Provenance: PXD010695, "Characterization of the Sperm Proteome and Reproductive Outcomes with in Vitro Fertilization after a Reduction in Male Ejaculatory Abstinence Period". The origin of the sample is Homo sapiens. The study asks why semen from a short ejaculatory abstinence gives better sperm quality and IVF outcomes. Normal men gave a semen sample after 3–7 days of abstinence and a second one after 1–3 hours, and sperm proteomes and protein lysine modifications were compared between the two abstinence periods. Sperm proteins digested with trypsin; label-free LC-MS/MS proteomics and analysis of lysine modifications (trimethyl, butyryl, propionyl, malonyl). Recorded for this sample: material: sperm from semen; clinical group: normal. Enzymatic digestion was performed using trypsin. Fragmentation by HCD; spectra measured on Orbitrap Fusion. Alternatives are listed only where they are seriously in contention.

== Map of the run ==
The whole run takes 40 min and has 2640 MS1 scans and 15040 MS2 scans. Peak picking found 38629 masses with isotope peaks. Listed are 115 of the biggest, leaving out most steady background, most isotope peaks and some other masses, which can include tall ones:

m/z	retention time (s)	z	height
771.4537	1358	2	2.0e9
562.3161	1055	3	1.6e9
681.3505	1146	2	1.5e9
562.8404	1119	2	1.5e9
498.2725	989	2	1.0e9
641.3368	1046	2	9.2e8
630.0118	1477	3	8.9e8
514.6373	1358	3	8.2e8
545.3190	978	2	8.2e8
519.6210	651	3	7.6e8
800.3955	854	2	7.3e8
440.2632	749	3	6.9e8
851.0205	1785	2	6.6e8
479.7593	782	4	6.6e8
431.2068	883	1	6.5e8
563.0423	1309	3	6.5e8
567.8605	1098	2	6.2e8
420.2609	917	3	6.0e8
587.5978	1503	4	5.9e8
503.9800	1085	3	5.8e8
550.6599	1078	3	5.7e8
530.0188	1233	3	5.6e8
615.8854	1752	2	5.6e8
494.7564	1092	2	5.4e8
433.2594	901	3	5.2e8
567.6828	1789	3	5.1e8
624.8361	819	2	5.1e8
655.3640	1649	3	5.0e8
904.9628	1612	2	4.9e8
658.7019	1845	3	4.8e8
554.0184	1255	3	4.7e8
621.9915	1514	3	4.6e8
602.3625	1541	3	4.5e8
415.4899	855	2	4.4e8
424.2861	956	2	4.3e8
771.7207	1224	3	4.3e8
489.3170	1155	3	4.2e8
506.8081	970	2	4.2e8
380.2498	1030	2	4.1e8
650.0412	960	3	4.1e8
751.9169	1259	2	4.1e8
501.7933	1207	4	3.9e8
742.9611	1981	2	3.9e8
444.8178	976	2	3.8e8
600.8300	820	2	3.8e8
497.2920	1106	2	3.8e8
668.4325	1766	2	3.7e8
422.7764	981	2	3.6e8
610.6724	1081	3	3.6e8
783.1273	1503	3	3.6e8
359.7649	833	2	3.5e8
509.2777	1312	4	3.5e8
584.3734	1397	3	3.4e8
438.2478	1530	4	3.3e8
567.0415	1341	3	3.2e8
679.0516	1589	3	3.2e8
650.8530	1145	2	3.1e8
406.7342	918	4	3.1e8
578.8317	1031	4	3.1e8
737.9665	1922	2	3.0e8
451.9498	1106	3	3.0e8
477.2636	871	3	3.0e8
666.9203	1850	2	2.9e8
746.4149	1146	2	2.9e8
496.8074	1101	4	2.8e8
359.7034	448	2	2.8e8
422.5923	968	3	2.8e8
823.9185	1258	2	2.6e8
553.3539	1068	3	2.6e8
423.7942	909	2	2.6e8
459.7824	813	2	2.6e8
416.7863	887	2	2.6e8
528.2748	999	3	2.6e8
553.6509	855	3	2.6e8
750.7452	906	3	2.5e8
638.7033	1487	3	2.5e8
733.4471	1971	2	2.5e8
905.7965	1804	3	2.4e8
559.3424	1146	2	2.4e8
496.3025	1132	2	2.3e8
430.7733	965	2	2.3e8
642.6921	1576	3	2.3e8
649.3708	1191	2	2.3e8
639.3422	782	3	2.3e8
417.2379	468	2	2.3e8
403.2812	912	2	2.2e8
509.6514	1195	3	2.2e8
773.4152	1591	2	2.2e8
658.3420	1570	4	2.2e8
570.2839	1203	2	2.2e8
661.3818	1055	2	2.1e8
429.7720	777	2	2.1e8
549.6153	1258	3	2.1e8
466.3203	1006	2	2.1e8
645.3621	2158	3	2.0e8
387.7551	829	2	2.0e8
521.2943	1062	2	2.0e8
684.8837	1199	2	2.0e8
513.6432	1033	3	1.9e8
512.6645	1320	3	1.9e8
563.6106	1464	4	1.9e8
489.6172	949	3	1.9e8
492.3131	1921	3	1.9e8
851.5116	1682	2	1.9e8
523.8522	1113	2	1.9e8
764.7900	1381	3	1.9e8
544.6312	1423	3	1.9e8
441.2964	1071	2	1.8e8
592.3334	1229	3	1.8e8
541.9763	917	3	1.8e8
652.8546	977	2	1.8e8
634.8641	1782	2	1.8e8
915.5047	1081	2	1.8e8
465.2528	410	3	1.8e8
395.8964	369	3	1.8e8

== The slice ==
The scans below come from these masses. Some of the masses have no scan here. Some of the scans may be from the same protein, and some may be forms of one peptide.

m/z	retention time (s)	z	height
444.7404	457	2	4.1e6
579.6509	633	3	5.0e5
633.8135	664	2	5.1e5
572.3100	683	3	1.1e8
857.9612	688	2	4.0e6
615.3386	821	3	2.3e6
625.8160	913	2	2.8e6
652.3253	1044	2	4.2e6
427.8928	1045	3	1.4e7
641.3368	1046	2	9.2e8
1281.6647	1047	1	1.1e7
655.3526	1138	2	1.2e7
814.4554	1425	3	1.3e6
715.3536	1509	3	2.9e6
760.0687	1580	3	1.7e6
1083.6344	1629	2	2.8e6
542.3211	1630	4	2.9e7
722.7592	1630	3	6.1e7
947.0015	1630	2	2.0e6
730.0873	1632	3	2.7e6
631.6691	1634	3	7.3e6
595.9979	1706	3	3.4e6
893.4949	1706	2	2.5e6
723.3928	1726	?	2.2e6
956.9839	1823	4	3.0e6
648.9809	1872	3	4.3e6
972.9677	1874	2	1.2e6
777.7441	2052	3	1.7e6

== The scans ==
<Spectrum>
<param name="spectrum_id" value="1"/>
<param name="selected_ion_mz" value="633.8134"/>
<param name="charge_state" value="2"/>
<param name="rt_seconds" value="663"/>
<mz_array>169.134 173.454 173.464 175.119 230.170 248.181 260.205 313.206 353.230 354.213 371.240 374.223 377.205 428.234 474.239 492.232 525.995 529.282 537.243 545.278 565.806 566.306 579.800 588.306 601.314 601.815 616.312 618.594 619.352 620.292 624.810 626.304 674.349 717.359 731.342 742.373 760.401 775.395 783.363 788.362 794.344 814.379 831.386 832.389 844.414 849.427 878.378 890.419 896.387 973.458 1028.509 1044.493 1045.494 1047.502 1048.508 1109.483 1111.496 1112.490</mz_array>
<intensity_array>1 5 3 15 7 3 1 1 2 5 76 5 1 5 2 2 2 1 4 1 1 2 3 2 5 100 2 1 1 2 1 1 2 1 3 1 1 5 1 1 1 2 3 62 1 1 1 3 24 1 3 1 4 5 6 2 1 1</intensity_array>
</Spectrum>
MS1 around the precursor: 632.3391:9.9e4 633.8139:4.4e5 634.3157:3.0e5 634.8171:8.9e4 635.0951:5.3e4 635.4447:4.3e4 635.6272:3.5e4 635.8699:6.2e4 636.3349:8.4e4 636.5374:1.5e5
Assignments: 175.119 = y1; 371.240 = y3; 674.349 = y6; 775.395 = y7; 890.419 = y8; 377.205 = b1; 492.232 = b2; 896.387 = b6; 353.230 = y3-18; 354.213 = y3-17; 428.234 = b2-64; 529.282 = b3-64; 616.312 = b4-64; 717.359 = b5-64; 832.389 = b6-64; 878.378 = b6-18; 1028.509 = b8-64; 601.815 = prec-64^2+; 624.810 = prec-18^2+; 230.170 = cleaved tag
Proposed sequence: [TMT6plex]-M[Oxidation]DTSTDPVR (99%)
From: A-kinase anchor protein 3 (AKAP3, O75969)

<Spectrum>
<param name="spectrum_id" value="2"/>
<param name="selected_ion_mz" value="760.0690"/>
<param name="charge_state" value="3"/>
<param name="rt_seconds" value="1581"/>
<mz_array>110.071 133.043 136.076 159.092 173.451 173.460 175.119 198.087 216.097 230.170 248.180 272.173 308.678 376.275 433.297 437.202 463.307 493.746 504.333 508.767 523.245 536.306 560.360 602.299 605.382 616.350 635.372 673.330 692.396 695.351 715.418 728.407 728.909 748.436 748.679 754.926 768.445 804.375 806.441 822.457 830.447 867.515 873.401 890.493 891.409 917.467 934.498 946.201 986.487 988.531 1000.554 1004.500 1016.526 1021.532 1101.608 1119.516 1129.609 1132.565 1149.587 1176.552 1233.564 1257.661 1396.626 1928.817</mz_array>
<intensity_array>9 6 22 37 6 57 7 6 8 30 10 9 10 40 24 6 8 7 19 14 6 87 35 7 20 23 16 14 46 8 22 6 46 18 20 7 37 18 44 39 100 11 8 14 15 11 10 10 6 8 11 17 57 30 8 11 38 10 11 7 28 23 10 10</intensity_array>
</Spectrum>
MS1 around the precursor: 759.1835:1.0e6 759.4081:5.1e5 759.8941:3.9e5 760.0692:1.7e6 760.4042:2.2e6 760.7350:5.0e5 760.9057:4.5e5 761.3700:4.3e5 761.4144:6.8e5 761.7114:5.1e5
Assignments: 376.275 = y1; 536.306 = y2; 635.372 = y3; 692.396 = y4; 806.441 = y5; 934.498 = y6; 1021.532 = y7; 1149.587 = y8; 616.350 = b3; 308.678 = b3^2+; 715.418 = b4; 830.447 = b5; 1016.526 = b6; 508.767 = b6^2+; 1129.609 = b7; 1257.661 = b8; 917.467 = y6-17; 1004.500 = y7-17; 1132.565 = y8-17; 988.531 = a6; 1101.608 = a7; 198.087 = internal-QS-18; 216.097 = internal-QS; 133.043 = immonium C(cam); 159.092 = immonium W; 230.170 = cleaved tag
Proposed sequence: [Acetyl]-SEK[TMT6plex]VDWLQSQNGVC[Carbamidomethyl]K[TMT6plex] (99%)
From: A-kinase anchor protein 3 (AKAP3, O75969)

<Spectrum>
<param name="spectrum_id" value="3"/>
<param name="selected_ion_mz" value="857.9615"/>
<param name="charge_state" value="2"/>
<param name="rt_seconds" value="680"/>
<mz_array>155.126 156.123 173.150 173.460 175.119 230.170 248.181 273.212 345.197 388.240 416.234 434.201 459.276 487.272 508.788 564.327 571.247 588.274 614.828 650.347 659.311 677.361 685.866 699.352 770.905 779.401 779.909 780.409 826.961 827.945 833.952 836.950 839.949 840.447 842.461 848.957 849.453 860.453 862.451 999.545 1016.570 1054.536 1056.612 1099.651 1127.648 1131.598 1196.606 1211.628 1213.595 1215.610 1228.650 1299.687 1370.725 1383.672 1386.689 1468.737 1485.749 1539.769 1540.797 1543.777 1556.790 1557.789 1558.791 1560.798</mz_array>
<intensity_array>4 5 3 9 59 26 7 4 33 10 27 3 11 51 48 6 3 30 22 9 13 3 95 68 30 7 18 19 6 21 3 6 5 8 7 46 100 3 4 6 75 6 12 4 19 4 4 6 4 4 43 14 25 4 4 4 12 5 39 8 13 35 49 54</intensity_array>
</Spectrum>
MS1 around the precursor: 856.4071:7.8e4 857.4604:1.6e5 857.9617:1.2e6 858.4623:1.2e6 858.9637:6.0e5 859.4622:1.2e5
Assignments: 175.119 = y1; 434.201 = y4; 588.274 = y6; 659.311 = y7; 1016.570 = y8; 508.788 = y8^2+; 1131.598 = y9; 1228.650 = y10; 614.828 = y10^2+; 1299.687 = y11; 650.347 = y11^2+; 1370.725 = y12; 685.866 = y12^2+; 345.197 = b1; 416.234 = b2; 487.272 = b3; 699.352 = b5; 1056.612 = b6; 1127.648 = b7; 564.327 = b7^2+; 1540.797 = b12; 770.905 = b12^2+; 571.247 = y6-17; 999.545 = y8-17; 1211.628 = y10-17; 388.240 = a2; 459.276 = a3; 1099.651 = a7; 848.957 = prec-18^2+; 849.453 = prec-17^2+; 230.170 = cleaved tag
Proposed sequence: [TMT6plex]-N[Deamidated]AAPDK[TMT6plex]APGSGDR (99%)
From: A-kinase anchor protein 3 (AKAP3, O75969)

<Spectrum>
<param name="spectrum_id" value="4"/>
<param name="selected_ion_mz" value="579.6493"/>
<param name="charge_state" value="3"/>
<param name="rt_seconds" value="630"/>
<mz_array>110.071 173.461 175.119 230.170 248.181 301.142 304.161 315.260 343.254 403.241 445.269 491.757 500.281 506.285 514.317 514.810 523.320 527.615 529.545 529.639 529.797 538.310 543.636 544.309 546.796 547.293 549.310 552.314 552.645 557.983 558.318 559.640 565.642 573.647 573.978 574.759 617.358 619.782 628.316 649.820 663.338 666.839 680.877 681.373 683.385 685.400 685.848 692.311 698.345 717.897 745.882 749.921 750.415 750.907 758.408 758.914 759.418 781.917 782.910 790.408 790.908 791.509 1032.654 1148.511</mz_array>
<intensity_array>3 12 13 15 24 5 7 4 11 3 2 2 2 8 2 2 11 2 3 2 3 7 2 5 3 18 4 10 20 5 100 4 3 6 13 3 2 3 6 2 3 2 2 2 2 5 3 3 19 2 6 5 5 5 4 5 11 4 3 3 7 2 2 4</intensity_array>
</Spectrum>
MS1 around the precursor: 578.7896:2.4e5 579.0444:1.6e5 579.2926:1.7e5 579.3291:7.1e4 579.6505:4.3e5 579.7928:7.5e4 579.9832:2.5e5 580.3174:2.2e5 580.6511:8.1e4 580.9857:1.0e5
Assignments: none
Proposed sequence: not identified

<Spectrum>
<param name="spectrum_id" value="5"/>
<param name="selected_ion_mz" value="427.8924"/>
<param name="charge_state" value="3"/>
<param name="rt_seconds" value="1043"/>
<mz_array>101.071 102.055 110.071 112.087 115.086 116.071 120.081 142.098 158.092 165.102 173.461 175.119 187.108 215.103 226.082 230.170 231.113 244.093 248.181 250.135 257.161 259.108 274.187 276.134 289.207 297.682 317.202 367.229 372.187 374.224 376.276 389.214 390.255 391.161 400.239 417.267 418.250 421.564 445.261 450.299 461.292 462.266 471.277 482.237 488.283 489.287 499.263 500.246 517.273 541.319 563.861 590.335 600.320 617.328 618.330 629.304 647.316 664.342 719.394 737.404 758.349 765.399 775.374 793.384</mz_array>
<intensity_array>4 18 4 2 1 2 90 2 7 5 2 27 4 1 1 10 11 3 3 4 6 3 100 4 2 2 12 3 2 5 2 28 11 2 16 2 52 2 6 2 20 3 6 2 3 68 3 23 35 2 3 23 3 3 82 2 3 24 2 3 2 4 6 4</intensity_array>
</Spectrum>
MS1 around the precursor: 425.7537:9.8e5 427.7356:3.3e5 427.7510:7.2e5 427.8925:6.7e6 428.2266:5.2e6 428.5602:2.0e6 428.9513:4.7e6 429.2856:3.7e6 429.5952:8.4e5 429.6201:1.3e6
Assignments: 175.119 = y1; 274.187 = y2; 389.214 = y3; 517.273 = y4; 664.342 = y5; 793.384 = y6; 317.202 = b1; 418.250 = b2; 489.287 = b3; 618.330 = b4; 765.399 = b5; 158.092 = y1-17; 257.161 = y2-17; 372.187 = y3-17; 499.263 = y4-18; 500.246 = y4-17; 250.135 = y4-18^2+; 647.316 = y5-17; 775.374 = y6-18; 400.239 = b2-18; 471.277 = b3-18; 600.320 = b4-18; 289.207 = a1; 390.255 = a2; 461.292 = a3; 590.335 = a4; 737.404 = a5; 187.108 = internal-DV-28; 215.103 = internal-DV; 244.093 = internal-QD; 276.134 = internal-FQ; 391.161 = internal-FQD; 101.071 = immonium Q; 102.055 = immonium E; 112.087 = immonium R-17; 120.081 = immonium F; 230.170 = cleaved tag
Proposed sequence: [TMT6plex]-STAEFQDVR (99%)
From: A-kinase anchor protein 3 (AKAP3, O75969)

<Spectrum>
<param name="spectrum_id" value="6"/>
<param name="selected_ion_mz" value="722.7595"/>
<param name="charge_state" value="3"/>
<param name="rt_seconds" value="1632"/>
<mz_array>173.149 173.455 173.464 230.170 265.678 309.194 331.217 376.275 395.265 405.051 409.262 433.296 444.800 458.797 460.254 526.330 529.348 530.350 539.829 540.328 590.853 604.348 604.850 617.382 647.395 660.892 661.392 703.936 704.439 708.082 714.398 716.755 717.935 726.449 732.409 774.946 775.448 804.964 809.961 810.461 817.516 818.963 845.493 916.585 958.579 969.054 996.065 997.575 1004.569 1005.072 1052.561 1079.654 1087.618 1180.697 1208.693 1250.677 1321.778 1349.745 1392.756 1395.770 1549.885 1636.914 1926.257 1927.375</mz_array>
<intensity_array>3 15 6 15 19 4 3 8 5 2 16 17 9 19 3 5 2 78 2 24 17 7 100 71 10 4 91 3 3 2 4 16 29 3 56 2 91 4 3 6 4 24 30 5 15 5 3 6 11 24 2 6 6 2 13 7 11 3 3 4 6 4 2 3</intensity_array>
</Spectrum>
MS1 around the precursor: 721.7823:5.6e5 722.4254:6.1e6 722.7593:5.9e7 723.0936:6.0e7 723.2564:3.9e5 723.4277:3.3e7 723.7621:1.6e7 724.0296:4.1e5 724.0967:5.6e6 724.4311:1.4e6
Assignments: 376.275 = y1; 433.296 = y2; 530.350 = y3; 265.678 = y3^2+; 617.382 = y4; 309.194 = y4^2+; 732.409 = y5; 845.493 = y6; 958.579 = y7; 1087.618 = y8; 1250.677 = y9; 1349.745 = y10; 331.217 = b1; 817.516 = b3; 409.262 = b3^2+; 916.585 = b4; 458.797 = b4^2+; 1079.654 = b5; 540.328 = b5^2+; 1208.693 = b6; 604.850 = b6^2+; 1321.778 = b7; 661.392 = b7^2+; 717.935 = b8^2+; 1549.885 = b9; 775.448 = b9^2+; 1636.914 = b10; 818.963 = b10^2+; 714.398 = y5-18; 809.961 = b10-18^2+; 1180.697 = a6; 716.755 = prec-18^3+; 230.170 = cleaved tag
Proposed sequence: [TMT6plex]-TK[TMT6plex]EVYELLDSPGK[TMT6plex] (99%)
From: Bifunctional phosphoribosylaminoimidazole carboxylase/phosphoribosylaminoimidazole succinocarboxamide synthetase (PAICS, P22234)

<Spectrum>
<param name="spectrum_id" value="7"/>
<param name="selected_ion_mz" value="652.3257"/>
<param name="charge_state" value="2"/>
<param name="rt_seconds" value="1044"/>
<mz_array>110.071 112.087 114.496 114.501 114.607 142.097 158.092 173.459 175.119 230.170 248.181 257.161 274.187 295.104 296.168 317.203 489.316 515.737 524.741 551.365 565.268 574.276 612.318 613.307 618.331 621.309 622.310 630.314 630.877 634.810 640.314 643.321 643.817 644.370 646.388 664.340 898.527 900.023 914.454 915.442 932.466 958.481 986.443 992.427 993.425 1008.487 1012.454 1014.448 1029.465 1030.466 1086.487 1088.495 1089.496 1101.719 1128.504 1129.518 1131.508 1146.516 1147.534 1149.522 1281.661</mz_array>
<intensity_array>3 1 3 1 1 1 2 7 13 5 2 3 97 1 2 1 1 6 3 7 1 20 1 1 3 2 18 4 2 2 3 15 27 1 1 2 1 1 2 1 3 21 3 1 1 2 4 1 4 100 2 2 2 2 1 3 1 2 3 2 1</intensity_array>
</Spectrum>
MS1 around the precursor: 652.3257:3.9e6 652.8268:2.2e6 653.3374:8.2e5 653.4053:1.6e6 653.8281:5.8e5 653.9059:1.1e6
Assignments: none
Proposed sequence: no peptide assigned

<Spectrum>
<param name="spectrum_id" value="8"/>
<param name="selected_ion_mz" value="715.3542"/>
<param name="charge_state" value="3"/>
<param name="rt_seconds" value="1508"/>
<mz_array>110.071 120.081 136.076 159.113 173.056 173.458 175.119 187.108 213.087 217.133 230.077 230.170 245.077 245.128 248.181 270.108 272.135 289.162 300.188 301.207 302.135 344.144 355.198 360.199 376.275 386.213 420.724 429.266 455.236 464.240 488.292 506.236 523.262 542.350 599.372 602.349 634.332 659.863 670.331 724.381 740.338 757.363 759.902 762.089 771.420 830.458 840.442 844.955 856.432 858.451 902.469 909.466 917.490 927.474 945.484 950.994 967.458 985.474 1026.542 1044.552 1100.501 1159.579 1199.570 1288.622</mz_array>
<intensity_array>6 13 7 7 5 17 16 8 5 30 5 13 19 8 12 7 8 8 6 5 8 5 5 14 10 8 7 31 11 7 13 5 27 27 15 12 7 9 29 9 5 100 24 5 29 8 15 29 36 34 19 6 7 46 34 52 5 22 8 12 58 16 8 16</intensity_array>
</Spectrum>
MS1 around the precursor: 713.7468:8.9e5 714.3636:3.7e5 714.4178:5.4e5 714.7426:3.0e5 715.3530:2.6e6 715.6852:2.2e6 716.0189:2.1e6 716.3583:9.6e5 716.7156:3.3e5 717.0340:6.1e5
Assignments: 175.119 = y1; 289.162 = y2; 360.199 = y3; 523.262 = y4; 670.331 = y5; 757.363 = y6; 856.432 = y7; 985.474 = y8; 1100.501 = y9; 1199.570 = y10; 301.207 = b1; 429.266 = b2; 542.350 = b3; 599.372 = b4; 771.420 = b6; 858.451 = b7; 945.484 = b8; 1044.552 = b9; 1159.579 = b10; 1288.622 = b11; 272.135 = y2-17; 506.236 = y4-17; 740.338 = y6-17; 967.458 = y8-18; 840.442 = b7-18; 927.474 = b8-18; 1026.542 = b9-18; 830.458 = a7; 917.490 = a8; 159.113 = internal-SV-28; 173.056 = internal-GN[Deamidated]; 187.108 = internal-SV; 230.077 = internal-GN[Deamidated]G; 245.077 = internal-DE; 302.135 = internal-SVD; 344.144 = internal-VDE; 120.081 = immonium F; 136.076 = immonium Y; 230.170 = cleaved tag
Proposed sequence: [TMT6plex]-AQLGN[Deamidated]GSSVDEVSFYANR (95%)
From: A-kinase anchor protein 3 (AKAP3, O75969)

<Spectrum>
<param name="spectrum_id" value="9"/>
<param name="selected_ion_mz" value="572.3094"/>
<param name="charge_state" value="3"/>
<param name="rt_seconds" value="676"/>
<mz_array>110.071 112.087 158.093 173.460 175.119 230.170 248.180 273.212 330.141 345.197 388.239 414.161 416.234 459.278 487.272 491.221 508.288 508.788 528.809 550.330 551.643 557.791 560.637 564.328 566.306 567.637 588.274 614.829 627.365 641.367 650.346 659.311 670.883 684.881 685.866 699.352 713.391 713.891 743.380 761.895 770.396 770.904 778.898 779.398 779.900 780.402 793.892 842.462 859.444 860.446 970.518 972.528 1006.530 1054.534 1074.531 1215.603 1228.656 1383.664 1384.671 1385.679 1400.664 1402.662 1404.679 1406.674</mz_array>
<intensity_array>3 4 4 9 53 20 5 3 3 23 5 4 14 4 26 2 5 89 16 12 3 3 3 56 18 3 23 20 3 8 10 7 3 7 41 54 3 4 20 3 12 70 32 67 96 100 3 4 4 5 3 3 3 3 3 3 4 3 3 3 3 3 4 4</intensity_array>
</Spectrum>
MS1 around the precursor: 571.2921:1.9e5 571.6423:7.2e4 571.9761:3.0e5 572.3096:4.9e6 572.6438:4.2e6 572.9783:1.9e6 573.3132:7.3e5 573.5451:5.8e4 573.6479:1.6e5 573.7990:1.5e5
The same neutral mass as scan 3, at another charge and at about the same time. The peaks in common include that scan's y1, y6, y7, y8^2+, y10, y10^2+, y11^2+ and y12^2+.
Assignments: 175.119 = y1; 491.221 = y5; 588.274 = y6; 659.311 = y7; 508.788 = y8^2+; 566.306 = y9^2+; 1228.656 = y10; 614.829 = y10^2+; 650.346 = y11^2+; 685.866 = y12^2+; 345.197 = b1; 416.234 = b2; 487.272 = b3; 699.352 = b5; 528.809 = b6^2+; 564.328 = b7^2+; 641.367 = b9^2+; 684.881 = b10^2+; 713.391 = b11^2+; 770.904 = b12^2+; 158.093 = y1-17; 330.141 = y3-17; 557.791 = y9-17^2+; 761.895 = b12-18^2+; 388.239 = a2; 459.278 = a3; 414.161 = internal-PGSGD; 112.087 = immonium R-17; 230.170 = cleaved tag; 713.891 = b11^2+ isotope
Proposed sequence: [TMT6plex]-N[Deamidated]AAPDK[TMT6plex]APGSGDR (99%)
From: A-kinase anchor protein 3 (AKAP3, O75969)

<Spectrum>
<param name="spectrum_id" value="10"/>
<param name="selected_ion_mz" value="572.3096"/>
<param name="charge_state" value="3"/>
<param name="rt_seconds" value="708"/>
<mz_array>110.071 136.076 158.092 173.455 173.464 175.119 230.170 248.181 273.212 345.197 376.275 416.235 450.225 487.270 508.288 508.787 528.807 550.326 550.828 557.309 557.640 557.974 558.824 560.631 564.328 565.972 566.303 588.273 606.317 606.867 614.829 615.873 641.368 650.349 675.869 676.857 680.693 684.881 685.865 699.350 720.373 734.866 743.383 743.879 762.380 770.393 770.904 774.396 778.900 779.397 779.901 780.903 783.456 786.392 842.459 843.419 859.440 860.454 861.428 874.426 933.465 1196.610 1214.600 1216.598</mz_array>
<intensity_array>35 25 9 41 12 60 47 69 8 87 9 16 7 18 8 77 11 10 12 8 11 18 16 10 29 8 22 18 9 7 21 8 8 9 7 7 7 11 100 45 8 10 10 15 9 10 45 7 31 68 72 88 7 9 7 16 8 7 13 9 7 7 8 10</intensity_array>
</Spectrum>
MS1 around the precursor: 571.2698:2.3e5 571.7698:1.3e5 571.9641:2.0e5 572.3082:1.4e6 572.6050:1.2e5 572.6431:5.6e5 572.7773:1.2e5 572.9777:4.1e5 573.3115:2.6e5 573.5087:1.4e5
Same precursor as scan 9. Recurring here: scan 9's b12^2+, y1, y6, y8^2+, y9^2+, y10^2+, y11^2+ and y12^2+.
Assignments: 175.119 = y1; 588.273 = y6; 508.787 = y8^2+; 566.303 = y9^2+; 614.829 = y10^2+; 650.349 = y11^2+; 685.865 = y12^2+; 345.197 = b1; 416.235 = b2; 487.270 = b3; 699.350 = b5; 528.807 = b6^2+; 564.328 = b7^2+; 641.368 = b9^2+; 684.881 = b10^2+; 770.904 = b12^2+; 158.092 = y1-17; 606.317 = y10-17^2+; 676.857 = y12-18^2+; 675.869 = b10-18^2+; 230.170 = cleaved tag
Proposed sequence: [TMT6plex]-N[Deamidated]AAPDK[TMT6plex]APGSGDR (99%)
From: A-kinase anchor protein 3 (AKAP3, O75969)

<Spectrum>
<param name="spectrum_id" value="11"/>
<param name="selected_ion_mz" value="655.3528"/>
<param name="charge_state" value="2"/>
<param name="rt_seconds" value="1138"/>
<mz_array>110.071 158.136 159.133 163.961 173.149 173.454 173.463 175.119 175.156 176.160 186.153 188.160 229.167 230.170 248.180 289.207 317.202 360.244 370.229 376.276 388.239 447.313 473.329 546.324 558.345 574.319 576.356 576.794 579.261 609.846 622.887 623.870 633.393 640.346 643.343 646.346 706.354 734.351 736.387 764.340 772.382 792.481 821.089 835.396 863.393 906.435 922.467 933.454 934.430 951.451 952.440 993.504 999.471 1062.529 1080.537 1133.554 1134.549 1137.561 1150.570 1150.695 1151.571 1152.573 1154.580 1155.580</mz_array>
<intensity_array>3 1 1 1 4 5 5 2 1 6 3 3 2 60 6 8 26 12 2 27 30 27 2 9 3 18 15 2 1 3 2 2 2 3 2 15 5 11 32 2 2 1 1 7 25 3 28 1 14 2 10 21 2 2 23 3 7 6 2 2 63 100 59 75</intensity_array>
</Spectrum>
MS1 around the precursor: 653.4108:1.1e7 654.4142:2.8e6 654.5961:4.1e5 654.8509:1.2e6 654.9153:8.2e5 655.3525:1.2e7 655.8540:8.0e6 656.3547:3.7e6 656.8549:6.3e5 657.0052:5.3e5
Assignments: 376.276 = y1; 447.313 = y2; 576.356 = y3; 736.387 = y4; 922.467 = y5; 993.504 = y6; 317.202 = b1; 388.239 = b2; 574.319 = b3; 734.351 = b4; 863.393 = b5; 934.430 = b6; 558.345 = y3-18; 370.229 = b2-18; 289.207 = a1; 360.244 = a2; 546.324 = a3; 706.354 = a4; 835.396 = a5; 906.435 = a6; 646.346 = prec-18^2+; 230.170 = cleaved tag
Proposed sequence: [TMT6plex]-SAWC[Carbamidomethyl]EAK[TMT6plex] (99%)
From: Neuroblastoma suppressor of tumorigenicity 1 (NBL1, P41271)

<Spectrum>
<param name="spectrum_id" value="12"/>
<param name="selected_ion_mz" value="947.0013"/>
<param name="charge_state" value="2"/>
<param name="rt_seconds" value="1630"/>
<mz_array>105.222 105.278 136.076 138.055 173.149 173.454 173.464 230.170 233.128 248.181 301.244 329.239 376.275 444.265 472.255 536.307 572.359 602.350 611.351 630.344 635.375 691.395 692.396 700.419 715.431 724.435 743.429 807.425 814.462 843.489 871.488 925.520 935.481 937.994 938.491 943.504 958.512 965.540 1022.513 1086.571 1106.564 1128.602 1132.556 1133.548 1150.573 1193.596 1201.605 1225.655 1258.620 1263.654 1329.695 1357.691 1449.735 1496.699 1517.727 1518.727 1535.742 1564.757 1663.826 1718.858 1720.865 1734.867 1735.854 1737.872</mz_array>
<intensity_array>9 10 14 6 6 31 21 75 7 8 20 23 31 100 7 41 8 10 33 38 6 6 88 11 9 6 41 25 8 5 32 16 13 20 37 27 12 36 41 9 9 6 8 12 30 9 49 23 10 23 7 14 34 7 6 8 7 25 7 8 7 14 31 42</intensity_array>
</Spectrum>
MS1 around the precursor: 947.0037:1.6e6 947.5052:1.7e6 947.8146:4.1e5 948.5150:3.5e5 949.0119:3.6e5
Compared with scan 2, the neutral mass is about 385.20 Da lighter. Shared peaks include that scan's y1, y2, y3 and y4.
Assignments: 376.275 = y1; 536.307 = y2; 635.375 = y3; 692.396 = y4; 807.425 = y5; 935.481 = y6; 1022.513 = y7; 1150.573 = y8; 1263.654 = y9; 1449.735 = y10; 1564.757 = y11; 329.239 = b1; 444.265 = b2; 630.344 = b3; 743.429 = b4; 871.488 = b5; 958.512 = b6; 1086.571 = b7; 1201.605 = b8; 1258.620 = b9; 1357.691 = b10; 1517.727 = b11; 1132.556 = y8-18; 1133.548 = y8-17; 301.244 = a1; 602.350 = a3; 715.431 = a4; 843.489 = a5; 1329.695 = a10; 937.994 = prec-18^2+; 938.491 = prec-17^2+; 230.170 = cleaved tag; 1518.727 = b11 isotope
Proposed sequence: [TMT6plex]-VDWLQSQN[Deamidated]GVC[Carbamidomethyl]K[TMT6plex] (99%)
From: A-kinase anchor protein 3 (AKAP3, O75969)

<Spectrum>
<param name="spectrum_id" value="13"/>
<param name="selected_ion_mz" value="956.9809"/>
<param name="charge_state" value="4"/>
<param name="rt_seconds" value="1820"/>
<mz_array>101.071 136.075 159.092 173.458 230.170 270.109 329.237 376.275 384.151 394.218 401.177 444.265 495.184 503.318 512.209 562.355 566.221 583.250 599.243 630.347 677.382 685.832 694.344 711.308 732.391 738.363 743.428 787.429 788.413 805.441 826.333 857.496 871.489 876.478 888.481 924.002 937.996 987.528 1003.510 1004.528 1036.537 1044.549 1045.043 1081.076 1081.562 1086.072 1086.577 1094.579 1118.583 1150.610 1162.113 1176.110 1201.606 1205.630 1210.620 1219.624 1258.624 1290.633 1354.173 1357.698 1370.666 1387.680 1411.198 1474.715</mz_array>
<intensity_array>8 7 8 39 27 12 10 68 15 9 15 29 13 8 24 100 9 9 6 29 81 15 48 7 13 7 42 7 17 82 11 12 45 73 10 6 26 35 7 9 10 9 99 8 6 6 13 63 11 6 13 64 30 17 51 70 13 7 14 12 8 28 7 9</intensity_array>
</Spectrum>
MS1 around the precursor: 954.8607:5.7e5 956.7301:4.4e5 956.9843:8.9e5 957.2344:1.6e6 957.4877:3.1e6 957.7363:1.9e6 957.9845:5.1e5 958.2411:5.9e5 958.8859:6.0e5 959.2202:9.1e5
Compared with scan 12, the neutral mass is about 1931.91 Da heavier. The peaks in common include scan 12's b3, b4, b5, b7, b8, b9, b10 and y1.
Assignments: 376.275 = y1; 562.355 = y2; 677.382 = y3; 805.441 = y4; 876.478 = y5; 1004.528 = y6; 1118.583 = y7; 1290.633 = y9; 1387.680 = y10; 694.344 = y10^2+; 1474.715 = y11; 329.237 = b1; 444.265 = b2; 630.347 = b3; 743.428 = b4; 871.489 = b5; 1086.577 = b7; 1201.606 = b8; 1258.624 = b9; 1357.698 = b10; 937.996 = b12^2+; 987.528 = b13^2+; 1045.043 = b14^2+; 1094.579 = b15^2+; 1176.110 = b16^2+; 1219.624 = b17^2+; 1354.173 = b20^2+; 1411.198 = b21^2+; 787.429 = y4-18; 788.413 = y4-17; 394.218 = y4-18^2+; 1370.666 = y10-17; 685.832 = y10-17^2+; 1036.537 = b14-17^2+; 1086.072 = b15-17^2+; 1210.620 = b17-18^2+; 270.109 = internal-PGD; 384.151 = internal-PGDN; 512.209 = internal-PGDNQ; 583.250 = internal-PGDNQA; 732.391 = internal-C[Carbamidomethyl]K[TMT6plex]VD; 101.071 = immonium Q; 136.075 = immonium Y; 159.092 = immonium W; 230.170 = cleaved tag
Proposed sequence: [TMT6plex]-VDWLQSQN[Deamidated]GVC[Carbamidomethyl]K[TMT6plex]VDVYSPGDNQAQDWK[TMT6plex] (99%)
From: A-kinase anchor protein 3 (AKAP3, O75969)

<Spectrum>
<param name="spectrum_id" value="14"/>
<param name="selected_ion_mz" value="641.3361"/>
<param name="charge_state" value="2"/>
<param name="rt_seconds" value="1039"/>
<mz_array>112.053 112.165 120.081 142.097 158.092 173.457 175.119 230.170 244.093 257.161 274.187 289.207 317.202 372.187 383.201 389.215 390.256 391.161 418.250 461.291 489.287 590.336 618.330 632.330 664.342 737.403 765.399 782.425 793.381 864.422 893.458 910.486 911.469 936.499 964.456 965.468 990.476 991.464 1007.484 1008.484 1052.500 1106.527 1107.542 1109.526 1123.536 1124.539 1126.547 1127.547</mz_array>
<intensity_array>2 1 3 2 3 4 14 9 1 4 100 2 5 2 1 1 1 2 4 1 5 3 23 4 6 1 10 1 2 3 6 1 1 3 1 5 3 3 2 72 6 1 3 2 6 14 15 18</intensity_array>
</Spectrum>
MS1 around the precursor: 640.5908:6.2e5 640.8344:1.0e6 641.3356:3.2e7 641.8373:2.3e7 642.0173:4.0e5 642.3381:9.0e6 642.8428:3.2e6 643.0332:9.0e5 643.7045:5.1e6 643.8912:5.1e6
Same neutral mass as scan 5, in a different charge state and at about the same time. The peaks in common include scan 5's b3, b4, b5, y1, y2, y3, y5 and y6.
Assignments: 175.119 = y1; 274.187 = y2; 389.215 = y3; 664.342 = y5; 793.381 = y6; 864.422 = y7; 965.468 = y8; 317.202 = b1; 418.250 = b2; 489.287 = b3; 618.330 = b4; 765.399 = b5; 893.458 = b6; 1008.484 = b7; 1107.542 = b8; 158.092 = y1-17; 257.161 = y2-17; 372.187 = y3-17; 990.476 = b7-18; 991.464 = b7-17; 289.207 = a1; 390.256 = a2; 461.291 = a3; 590.336 = a4; 737.403 = a5; 632.330 = prec-18^2+; 244.093 = internal-QD; 391.161 = internal-FQD; 120.081 = immonium F; 230.170 = cleaved tag
Proposed sequence: [TMT6plex]-STAEFQDVR (99%)
From: A-kinase anchor protein 3 (AKAP3, O75969)

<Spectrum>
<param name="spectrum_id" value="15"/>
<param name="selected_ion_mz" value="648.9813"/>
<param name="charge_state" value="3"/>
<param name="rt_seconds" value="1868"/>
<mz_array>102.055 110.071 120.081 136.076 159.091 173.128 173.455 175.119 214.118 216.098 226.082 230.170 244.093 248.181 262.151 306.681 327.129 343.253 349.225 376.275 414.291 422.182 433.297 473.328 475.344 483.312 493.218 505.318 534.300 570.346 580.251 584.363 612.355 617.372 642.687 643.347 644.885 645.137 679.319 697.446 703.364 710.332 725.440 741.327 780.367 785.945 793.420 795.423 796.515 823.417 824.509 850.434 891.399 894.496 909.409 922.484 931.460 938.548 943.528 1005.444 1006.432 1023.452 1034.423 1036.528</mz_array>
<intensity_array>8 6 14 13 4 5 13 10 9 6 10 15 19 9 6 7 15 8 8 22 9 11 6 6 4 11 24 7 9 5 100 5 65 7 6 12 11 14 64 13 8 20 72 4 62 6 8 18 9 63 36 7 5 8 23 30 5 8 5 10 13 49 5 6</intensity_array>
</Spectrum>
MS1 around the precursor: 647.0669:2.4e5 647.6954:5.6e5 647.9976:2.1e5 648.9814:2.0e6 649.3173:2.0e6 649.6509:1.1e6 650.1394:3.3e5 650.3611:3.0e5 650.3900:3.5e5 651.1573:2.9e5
Assignments: 175.119 = y1; 262.151 = y2; 422.182 = y3; 493.218 = y4; 580.251 = y5; 679.319 = y6; 780.367 = y7; 909.409 = y8; 1023.452 = y9; 343.253 = b1; 414.291 = b2; 710.332 = b4; 823.417 = b5; 922.484 = b6; 1036.528 = b7; 891.399 = y8-18; 1005.444 = y9-18; 1006.432 = y9-17; 483.312 = b3-98; 612.355 = b4-98; 725.440 = b5-98; 824.509 = b6-98; 938.548 = b7-98; 795.423 = a5; 894.496 = a6; 214.118 = internal-VN; 216.098 = internal-NE-28; 226.082 = internal-NE-18; 244.093 = internal-NE; 102.055 = immonium E; 230.170 = cleaved tag
Proposed sequence: [TMT6plex]-IAS[Phospho]ELVNETVSAC[Carbamidomethyl]SR (99%)
From: A-kinase anchor protein 3 (AKAP3, O75969)

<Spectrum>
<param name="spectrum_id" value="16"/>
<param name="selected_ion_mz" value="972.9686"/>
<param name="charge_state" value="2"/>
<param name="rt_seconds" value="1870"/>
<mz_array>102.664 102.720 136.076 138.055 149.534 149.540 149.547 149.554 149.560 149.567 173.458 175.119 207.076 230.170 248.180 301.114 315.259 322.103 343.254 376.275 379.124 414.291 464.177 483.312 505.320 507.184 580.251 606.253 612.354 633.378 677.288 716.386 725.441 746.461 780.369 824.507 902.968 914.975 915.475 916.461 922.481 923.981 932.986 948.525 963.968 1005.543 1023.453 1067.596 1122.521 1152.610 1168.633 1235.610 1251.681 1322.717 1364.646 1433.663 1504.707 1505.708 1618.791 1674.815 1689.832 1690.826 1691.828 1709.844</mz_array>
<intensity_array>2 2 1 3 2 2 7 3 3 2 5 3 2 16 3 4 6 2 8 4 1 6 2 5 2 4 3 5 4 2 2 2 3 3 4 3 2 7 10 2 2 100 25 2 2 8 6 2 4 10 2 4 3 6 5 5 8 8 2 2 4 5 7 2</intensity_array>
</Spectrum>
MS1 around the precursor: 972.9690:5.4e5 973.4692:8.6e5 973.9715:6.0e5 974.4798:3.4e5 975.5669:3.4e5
Same neutral mass as scan 15, at another charge and at about the same time. Shared peaks include scan 15's b1, b2, b6, y1, y5, y7 and y9.
Assignments: 175.119 = y1; 580.251 = y5; 780.369 = y7; 1023.453 = y9; 1122.521 = y10; 1235.610 = y11; 1364.646 = y12; 343.254 = b1; 414.291 = b2; 922.481 = b6; 1433.663 = y13-98; 1504.707 = y14-98; 483.312 = b3-98; 612.354 = b4-98; 725.441 = b5-98; 824.507 = b6-98; 1067.596 = b8-98; 1168.633 = b9-98; 315.259 = a1; 923.981 = prec-98^2+; 963.968 = prec-18^2+; 230.170 = cleaved tag; 1505.708 = y14-98 isotope
Proposed sequence: [TMT6plex]-IAS[Phospho]ELVNETVSAC[Carbamidomethyl]SR (99%)
From: A-kinase anchor protein 3 (AKAP3, O75969)

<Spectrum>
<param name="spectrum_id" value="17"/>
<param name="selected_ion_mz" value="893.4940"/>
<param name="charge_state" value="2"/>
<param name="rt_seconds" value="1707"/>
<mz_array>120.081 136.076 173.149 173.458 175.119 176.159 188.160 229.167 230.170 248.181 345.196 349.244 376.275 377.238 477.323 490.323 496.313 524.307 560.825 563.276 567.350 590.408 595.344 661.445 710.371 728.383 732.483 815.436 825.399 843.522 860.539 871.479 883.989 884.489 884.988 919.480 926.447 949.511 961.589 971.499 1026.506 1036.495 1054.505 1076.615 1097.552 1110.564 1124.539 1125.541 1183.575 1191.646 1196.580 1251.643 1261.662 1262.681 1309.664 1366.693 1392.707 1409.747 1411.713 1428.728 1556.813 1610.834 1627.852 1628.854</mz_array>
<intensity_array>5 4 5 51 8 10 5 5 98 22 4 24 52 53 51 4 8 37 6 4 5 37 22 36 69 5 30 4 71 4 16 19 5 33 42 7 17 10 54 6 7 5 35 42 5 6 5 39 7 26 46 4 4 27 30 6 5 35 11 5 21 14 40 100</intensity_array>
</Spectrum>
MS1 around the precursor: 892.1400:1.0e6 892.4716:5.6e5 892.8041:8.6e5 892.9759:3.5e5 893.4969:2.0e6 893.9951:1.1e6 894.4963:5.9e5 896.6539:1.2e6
Assignments: 376.275 = y1; 477.323 = y2; 590.408 = y3; 661.445 = y4; 732.483 = y5; 860.539 = y6; 961.589 = y7; 1076.615 = y8; 1191.646 = y9; 1262.681 = y10; 1409.747 = y11; 377.238 = b1; 524.307 = b2; 595.344 = b3; 710.371 = b4; 825.399 = b5; 926.447 = b6; 1054.505 = b7; 1125.541 = b8; 1196.580 = b9; 1309.664 = b10; 1036.495 = b7-18; 1392.707 = b11-18; 349.244 = a1; 496.313 = a2; 567.350 = a3; 1026.506 = a7; 1097.552 = a8; 884.489 = prec-18^2+; 884.988 = prec-17^2+; 120.081 = immonium F; 230.170 = cleaved tag
Proposed sequence: [TMT6plex]-FFADDTQAALTK[TMT6plex] (99%)
From: E3 UFM1-protein ligase 1 (UFL1, O94874)

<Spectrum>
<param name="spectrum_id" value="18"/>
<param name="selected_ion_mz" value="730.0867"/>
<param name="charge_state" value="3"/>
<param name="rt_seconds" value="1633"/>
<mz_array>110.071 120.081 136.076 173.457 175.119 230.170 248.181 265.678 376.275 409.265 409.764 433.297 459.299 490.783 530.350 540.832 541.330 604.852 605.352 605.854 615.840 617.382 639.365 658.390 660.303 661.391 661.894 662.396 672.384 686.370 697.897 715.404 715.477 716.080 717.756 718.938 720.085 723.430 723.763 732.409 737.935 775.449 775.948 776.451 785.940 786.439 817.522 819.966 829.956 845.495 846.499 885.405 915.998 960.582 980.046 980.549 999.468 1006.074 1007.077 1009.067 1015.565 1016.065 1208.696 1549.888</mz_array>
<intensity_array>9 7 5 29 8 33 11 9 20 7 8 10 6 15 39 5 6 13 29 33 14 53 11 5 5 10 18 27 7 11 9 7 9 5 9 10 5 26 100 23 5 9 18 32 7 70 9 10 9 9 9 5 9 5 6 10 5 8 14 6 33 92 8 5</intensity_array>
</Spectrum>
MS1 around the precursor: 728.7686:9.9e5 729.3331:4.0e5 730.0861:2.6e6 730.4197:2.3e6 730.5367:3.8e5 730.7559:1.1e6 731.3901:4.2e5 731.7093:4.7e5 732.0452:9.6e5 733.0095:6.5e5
Assignments: none
Proposed sequence: no peptide assigned

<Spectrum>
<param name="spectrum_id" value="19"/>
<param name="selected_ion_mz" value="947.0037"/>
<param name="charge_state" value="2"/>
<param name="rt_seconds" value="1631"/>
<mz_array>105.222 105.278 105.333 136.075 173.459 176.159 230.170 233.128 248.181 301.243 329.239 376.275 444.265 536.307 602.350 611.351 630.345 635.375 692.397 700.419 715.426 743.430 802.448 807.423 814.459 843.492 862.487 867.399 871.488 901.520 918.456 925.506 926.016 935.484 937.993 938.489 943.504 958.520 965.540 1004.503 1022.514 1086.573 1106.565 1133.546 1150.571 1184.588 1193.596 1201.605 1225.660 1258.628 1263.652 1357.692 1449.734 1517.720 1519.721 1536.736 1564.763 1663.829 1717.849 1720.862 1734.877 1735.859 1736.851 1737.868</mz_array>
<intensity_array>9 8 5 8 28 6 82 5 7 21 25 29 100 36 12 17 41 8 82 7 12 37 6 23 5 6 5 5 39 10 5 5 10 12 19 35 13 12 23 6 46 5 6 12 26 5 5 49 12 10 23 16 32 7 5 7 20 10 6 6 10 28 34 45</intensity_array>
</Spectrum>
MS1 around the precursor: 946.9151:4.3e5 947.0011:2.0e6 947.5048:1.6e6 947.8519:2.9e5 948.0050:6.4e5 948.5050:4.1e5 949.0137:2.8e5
Same precursor as scan 12 and at about the same time. Shared peaks include scan 12's y4, y5, y6, y7, y8, y9, y10 and y11.
Assignments: 376.275 = y1; 536.307 = y2; 635.375 = y3; 692.397 = y4; 807.423 = y5; 935.484 = y6; 1022.514 = y7; 1150.571 = y8; 1263.652 = y9; 1449.734 = y10; 1564.763 = y11; 329.239 = b1; 444.265 = b2; 630.345 = b3; 743.430 = b4; 871.488 = b5; 958.520 = b6; 1086.573 = b7; 1201.605 = b8; 1258.628 = b9; 1357.692 = b10; 1517.720 = b11; 918.456 = y6-17; 1004.503 = y7-18; 1133.546 = y8-17; 1184.588 = b8-17; 301.243 = a1; 602.350 = a3; 843.492 = a5; 937.993 = prec-18^2+; 938.489 = prec-17^2+; 230.170 = cleaved tag
Proposed sequence: [TMT6plex]-VDWLQSQN[Deamidated]GVC[Carbamidomethyl]K[TMT6plex] (99%)
From: A-kinase anchor protein 3 (AKAP3, O75969)

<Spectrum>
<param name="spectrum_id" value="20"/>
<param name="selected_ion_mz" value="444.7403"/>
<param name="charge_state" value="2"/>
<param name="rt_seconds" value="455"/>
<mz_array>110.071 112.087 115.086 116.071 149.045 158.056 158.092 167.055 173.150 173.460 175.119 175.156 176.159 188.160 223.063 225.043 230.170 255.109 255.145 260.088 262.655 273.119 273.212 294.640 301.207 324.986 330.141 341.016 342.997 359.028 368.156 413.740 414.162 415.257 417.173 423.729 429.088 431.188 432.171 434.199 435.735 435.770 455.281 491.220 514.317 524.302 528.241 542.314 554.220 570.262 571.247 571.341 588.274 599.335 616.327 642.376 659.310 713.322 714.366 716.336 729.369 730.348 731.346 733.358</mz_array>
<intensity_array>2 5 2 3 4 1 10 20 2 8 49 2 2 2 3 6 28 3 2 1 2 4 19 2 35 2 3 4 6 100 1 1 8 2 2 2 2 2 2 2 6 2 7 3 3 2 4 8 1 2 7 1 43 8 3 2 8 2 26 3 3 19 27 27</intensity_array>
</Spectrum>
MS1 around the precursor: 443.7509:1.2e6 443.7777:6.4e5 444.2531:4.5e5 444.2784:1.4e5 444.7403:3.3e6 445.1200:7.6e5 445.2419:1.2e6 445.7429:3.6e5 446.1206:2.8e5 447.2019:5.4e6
Relative to scan 9, the neutral mass is about 826.44 Da lighter. The peaks in common include that scan's y1, y5 and y6.
Assignments: 175.119 = y1; 434.199 = y4; 491.220 = y5; 588.274 = y6; 294.640 = y6^2+; 301.207 = b1; 455.281 = b3; 542.314 = b4; 599.335 = b5; 714.366 = b6; 158.092 = y1-17; 273.119 = y2-17; 330.141 = y3-17; 417.173 = y4-17; 570.262 = y6-18; 571.247 = y6-17; 524.302 = b4-18; 273.212 = a1; 514.317 = a4; 571.341 = a5; 435.735 = prec-18^2+; 260.088 = internal-SGD; 414.162 = internal-PGSGD; 112.087 = immonium R-17; 230.170 = cleaved tag
Proposed sequence: [TMT6plex]-APGSGDR (99%)
From: A-kinase anchor protein 3 (AKAP3, O75969)

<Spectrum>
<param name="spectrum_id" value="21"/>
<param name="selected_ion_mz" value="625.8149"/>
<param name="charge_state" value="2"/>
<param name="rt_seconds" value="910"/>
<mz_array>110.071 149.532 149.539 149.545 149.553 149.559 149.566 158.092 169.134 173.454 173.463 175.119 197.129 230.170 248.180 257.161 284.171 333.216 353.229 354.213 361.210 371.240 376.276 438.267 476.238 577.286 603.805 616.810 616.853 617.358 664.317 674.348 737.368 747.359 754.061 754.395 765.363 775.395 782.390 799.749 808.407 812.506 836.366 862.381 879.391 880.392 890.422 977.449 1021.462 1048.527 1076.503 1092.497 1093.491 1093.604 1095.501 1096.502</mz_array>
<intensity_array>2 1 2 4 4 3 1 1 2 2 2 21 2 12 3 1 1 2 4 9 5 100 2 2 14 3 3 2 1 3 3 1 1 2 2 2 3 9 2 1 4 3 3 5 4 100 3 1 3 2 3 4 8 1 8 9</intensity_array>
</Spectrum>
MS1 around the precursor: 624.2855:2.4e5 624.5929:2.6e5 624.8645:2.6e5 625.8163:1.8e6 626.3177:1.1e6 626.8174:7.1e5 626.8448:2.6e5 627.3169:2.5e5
Relative to scan 1, this peptide measures about 16.00 Da lighter. Shared peaks include scan 1's y1, y3, y6, y7 and y8. Shifted by that mass: scan 1's b1 to 361.210, b2 to 476.238, b6 to 880.392.
Assignments: 175.119 = y1; 371.240 = y3; 674.348 = y6; 775.395 = y7; 890.422 = y8; 361.210 = b1; 476.238 = b2; 577.286 = b3; 664.317 = b4; 765.363 = b5; 880.392 = b6; 977.449 = b7; 158.092 = y1-17; 257.161 = y2-17; 353.229 = y3-18; 354.213 = y3-17; 747.359 = b5-18; 862.381 = b6-18; 333.216 = a1; 737.368 = a5; 616.810 = prec-18^2+; 169.134 = internal-PV-28; 197.129 = internal-PV; 230.170 = cleaved tag
Proposed sequence: [TMT6plex]-MDTSTDPVR (99%)
From: A-kinase anchor protein 3 (AKAP3, O75969)

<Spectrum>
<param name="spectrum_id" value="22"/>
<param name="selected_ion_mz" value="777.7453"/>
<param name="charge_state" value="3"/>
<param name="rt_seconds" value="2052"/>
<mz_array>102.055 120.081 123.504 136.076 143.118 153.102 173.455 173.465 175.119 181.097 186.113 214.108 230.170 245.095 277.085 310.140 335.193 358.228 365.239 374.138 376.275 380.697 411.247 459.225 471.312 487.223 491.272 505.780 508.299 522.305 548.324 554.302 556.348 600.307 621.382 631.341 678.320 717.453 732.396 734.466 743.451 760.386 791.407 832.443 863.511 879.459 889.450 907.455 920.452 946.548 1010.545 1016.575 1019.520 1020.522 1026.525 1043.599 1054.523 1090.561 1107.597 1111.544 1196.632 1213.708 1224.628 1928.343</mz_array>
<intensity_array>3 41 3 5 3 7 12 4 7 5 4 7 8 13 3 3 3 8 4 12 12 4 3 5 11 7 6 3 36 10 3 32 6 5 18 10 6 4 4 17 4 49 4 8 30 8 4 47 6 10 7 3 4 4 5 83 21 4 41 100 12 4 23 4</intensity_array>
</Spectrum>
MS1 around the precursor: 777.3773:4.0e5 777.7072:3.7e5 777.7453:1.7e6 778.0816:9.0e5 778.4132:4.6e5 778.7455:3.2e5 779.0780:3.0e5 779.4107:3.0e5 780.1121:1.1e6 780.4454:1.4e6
Assignments: 175.119 = y1; 411.247 = y3; 508.299 = y4; 621.382 = y5; 734.466 = y6; 863.511 = y7; 1010.545 = y8; 505.780 = y8^2+; 1107.597 = y9; 554.302 = y9^2+; 358.228 = b1; 471.312 = b2; 631.341 = b3; 760.386 = b4; 907.455 = b5; 1054.523 = b6; 1111.544 = b7; 1224.628 = b8; 491.272 = y4-17; 946.548 = y8-64; 1043.599 = y9-64; 1090.561 = y9-17; 522.305 = y9-64^2+; 1213.708 = y11-64; 889.450 = b5-18; 1020.522 = b15-18^2+; 732.396 = a4; 879.459 = a5; 1026.525 = a6; 1196.632 = a8; 245.095 = internal-PM[Oxidation]; 277.085 = internal-M[Oxidation]E; 374.138 = internal-PM[Oxidation]E; 487.223 = internal-IPM[Oxidation]E; 600.307 = internal-PM[Oxidation]EIL; 102.055 = immonium E; 120.081 = immonium F; 230.170 = cleaved tag
Proposed sequence: [TMT6plex]-QLC[Carbamidomethyl]EFFGIPM[Oxidation]EILPHVR (99%)
From: Glycerol kinase 3 (GK3, Q14409)

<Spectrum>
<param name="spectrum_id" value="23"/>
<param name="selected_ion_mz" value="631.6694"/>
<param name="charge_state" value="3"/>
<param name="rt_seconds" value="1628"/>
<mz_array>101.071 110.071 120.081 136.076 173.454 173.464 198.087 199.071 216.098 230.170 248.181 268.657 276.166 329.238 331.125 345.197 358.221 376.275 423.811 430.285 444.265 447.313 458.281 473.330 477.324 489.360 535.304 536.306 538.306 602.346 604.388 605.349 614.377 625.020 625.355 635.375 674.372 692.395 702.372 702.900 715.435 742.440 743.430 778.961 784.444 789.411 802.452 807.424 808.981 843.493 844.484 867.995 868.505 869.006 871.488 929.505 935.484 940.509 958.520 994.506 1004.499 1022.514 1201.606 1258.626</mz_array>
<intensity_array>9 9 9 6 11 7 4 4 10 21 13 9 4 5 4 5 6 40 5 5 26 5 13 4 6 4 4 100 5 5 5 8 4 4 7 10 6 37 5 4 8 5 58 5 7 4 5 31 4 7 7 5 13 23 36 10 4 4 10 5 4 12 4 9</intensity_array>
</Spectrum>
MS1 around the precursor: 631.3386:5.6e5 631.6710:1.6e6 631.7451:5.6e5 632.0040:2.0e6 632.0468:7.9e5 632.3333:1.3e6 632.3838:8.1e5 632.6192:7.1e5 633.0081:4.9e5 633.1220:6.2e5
The same neutral mass as scan 12, at another charge and at about the same time. The peaks in common include that scan's b9, y1, y2, y3, y4, y5, y6 and y7.
Assignments: 376.275 = y1; 536.306 = y2; 268.657 = y2^2+; 635.375 = y3; 692.395 = y4; 807.424 = y5; 935.484 = y6; 1022.514 = y7; 329.238 = b1; 444.265 = b2; 743.430 = b4; 871.488 = b5; 958.520 = b6; 1201.606 = b8; 1258.626 = b9; 1004.499 = y7-18; 940.509 = b6-18; 602.346 = a3; 715.435 = a4; 843.493 = a5; 198.087 = internal-QS-18; 216.098 = internal-QS; 331.125 = internal-SQN[Deamidated]; 101.071 = immonium Q; 230.170 = cleaved tag
Proposed sequence: [TMT6plex]-VDWLQSQN[Deamidated]GVC[Carbamidomethyl]K[TMT6plex] (99%)
From: A-kinase anchor protein 3 (AKAP3, O75969)

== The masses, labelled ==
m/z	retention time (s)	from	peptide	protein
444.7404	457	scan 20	[TMT6plex]-APGSGDR	AKAP3
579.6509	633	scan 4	unassigned	-
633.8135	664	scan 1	[TMT6plex]-M[Oxidation]DTSTDPVR	AKAP3
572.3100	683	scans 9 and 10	[TMT6plex]-N[Deamidated]AAPDK[TMT6plex]APGSGDR	AKAP3
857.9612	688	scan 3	[TMT6plex]-N[Deamidated]AAPDK[TMT6plex]APGSGDR	AKAP3
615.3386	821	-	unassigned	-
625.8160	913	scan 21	[TMT6plex]-MDTSTDPVR	AKAP3
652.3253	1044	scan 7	unassigned	-
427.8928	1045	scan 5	[TMT6plex]-STAEFQDVR	AKAP3
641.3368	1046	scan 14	[TMT6plex]-STAEFQDVR	AKAP3
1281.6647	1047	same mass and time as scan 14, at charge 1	[TMT6plex]-STAEFQDVR	AKAP3
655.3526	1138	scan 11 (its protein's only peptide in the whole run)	[TMT6plex]-SAWC[Carbamidomethyl]EAK[TMT6plex]	NBL1 (rests on one peptide)
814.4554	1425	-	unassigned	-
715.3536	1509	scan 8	[TMT6plex]-AQLGN[Deamidated]GSSVDEVSFYANR	AKAP3
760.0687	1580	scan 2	[Acetyl]-SEK[TMT6plex]VDWLQSQNGVC[Carbamidomethyl]K[TMT6plex]	AKAP3
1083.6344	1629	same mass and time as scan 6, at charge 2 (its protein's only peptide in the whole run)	[TMT6plex]-TK[TMT6plex]EVYELLDSPGK[TMT6plex]	PAICS (rests on one peptide)
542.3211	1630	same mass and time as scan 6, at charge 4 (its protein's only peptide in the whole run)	[TMT6plex]-TK[TMT6plex]EVYELLDSPGK[TMT6plex]	PAICS (rests on one peptide)
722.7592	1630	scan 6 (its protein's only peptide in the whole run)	[TMT6plex]-TK[TMT6plex]EVYELLDSPGK[TMT6plex]	PAICS (rests on one peptide)
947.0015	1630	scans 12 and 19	[TMT6plex]-VDWLQSQN[Deamidated]GVC[Carbamidomethyl]K[TMT6plex]	AKAP3
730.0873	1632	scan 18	unassigned	-
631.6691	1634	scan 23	[TMT6plex]-VDWLQSQN[Deamidated]GVC[Carbamidomethyl]K[TMT6plex]	AKAP3
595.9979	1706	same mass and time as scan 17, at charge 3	[TMT6plex]-FFADDTQAALTK[TMT6plex]	UFL1
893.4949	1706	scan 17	[TMT6plex]-FFADDTQAALTK[TMT6plex]	UFL1
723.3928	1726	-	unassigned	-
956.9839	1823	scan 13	[TMT6plex]-VDWLQSQN[Deamidated]GVC[Carbamidomethyl]K[TMT6plex]VDVYSPGDNQAQDWK[TMT6plex]	AKAP3
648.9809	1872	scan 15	[TMT6plex]-IAS[Phospho]ELVNETVSAC[Carbamidomethyl]SR	AKAP3
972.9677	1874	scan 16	[TMT6plex]-IAS[Phospho]ELVNETVSAC[Carbamidomethyl]SR	AKAP3
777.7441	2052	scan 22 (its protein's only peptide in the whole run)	[TMT6plex]-QLC[Carbamidomethyl]EFFGIPM[Oxidation]EILPHVR	GK3 (rests on one peptide)

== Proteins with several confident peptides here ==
- Scans 1, 2, 3, 5, 8, 9, 10, 12, 13, 14, 15, 16, 19, 20, 21 and 23: 9 peptides of A-kinase anchor protein 3 (AKAP3, O75969). These scans cover residues 2-40, 52-60, 113-130 and 174-201 of its 853 residues.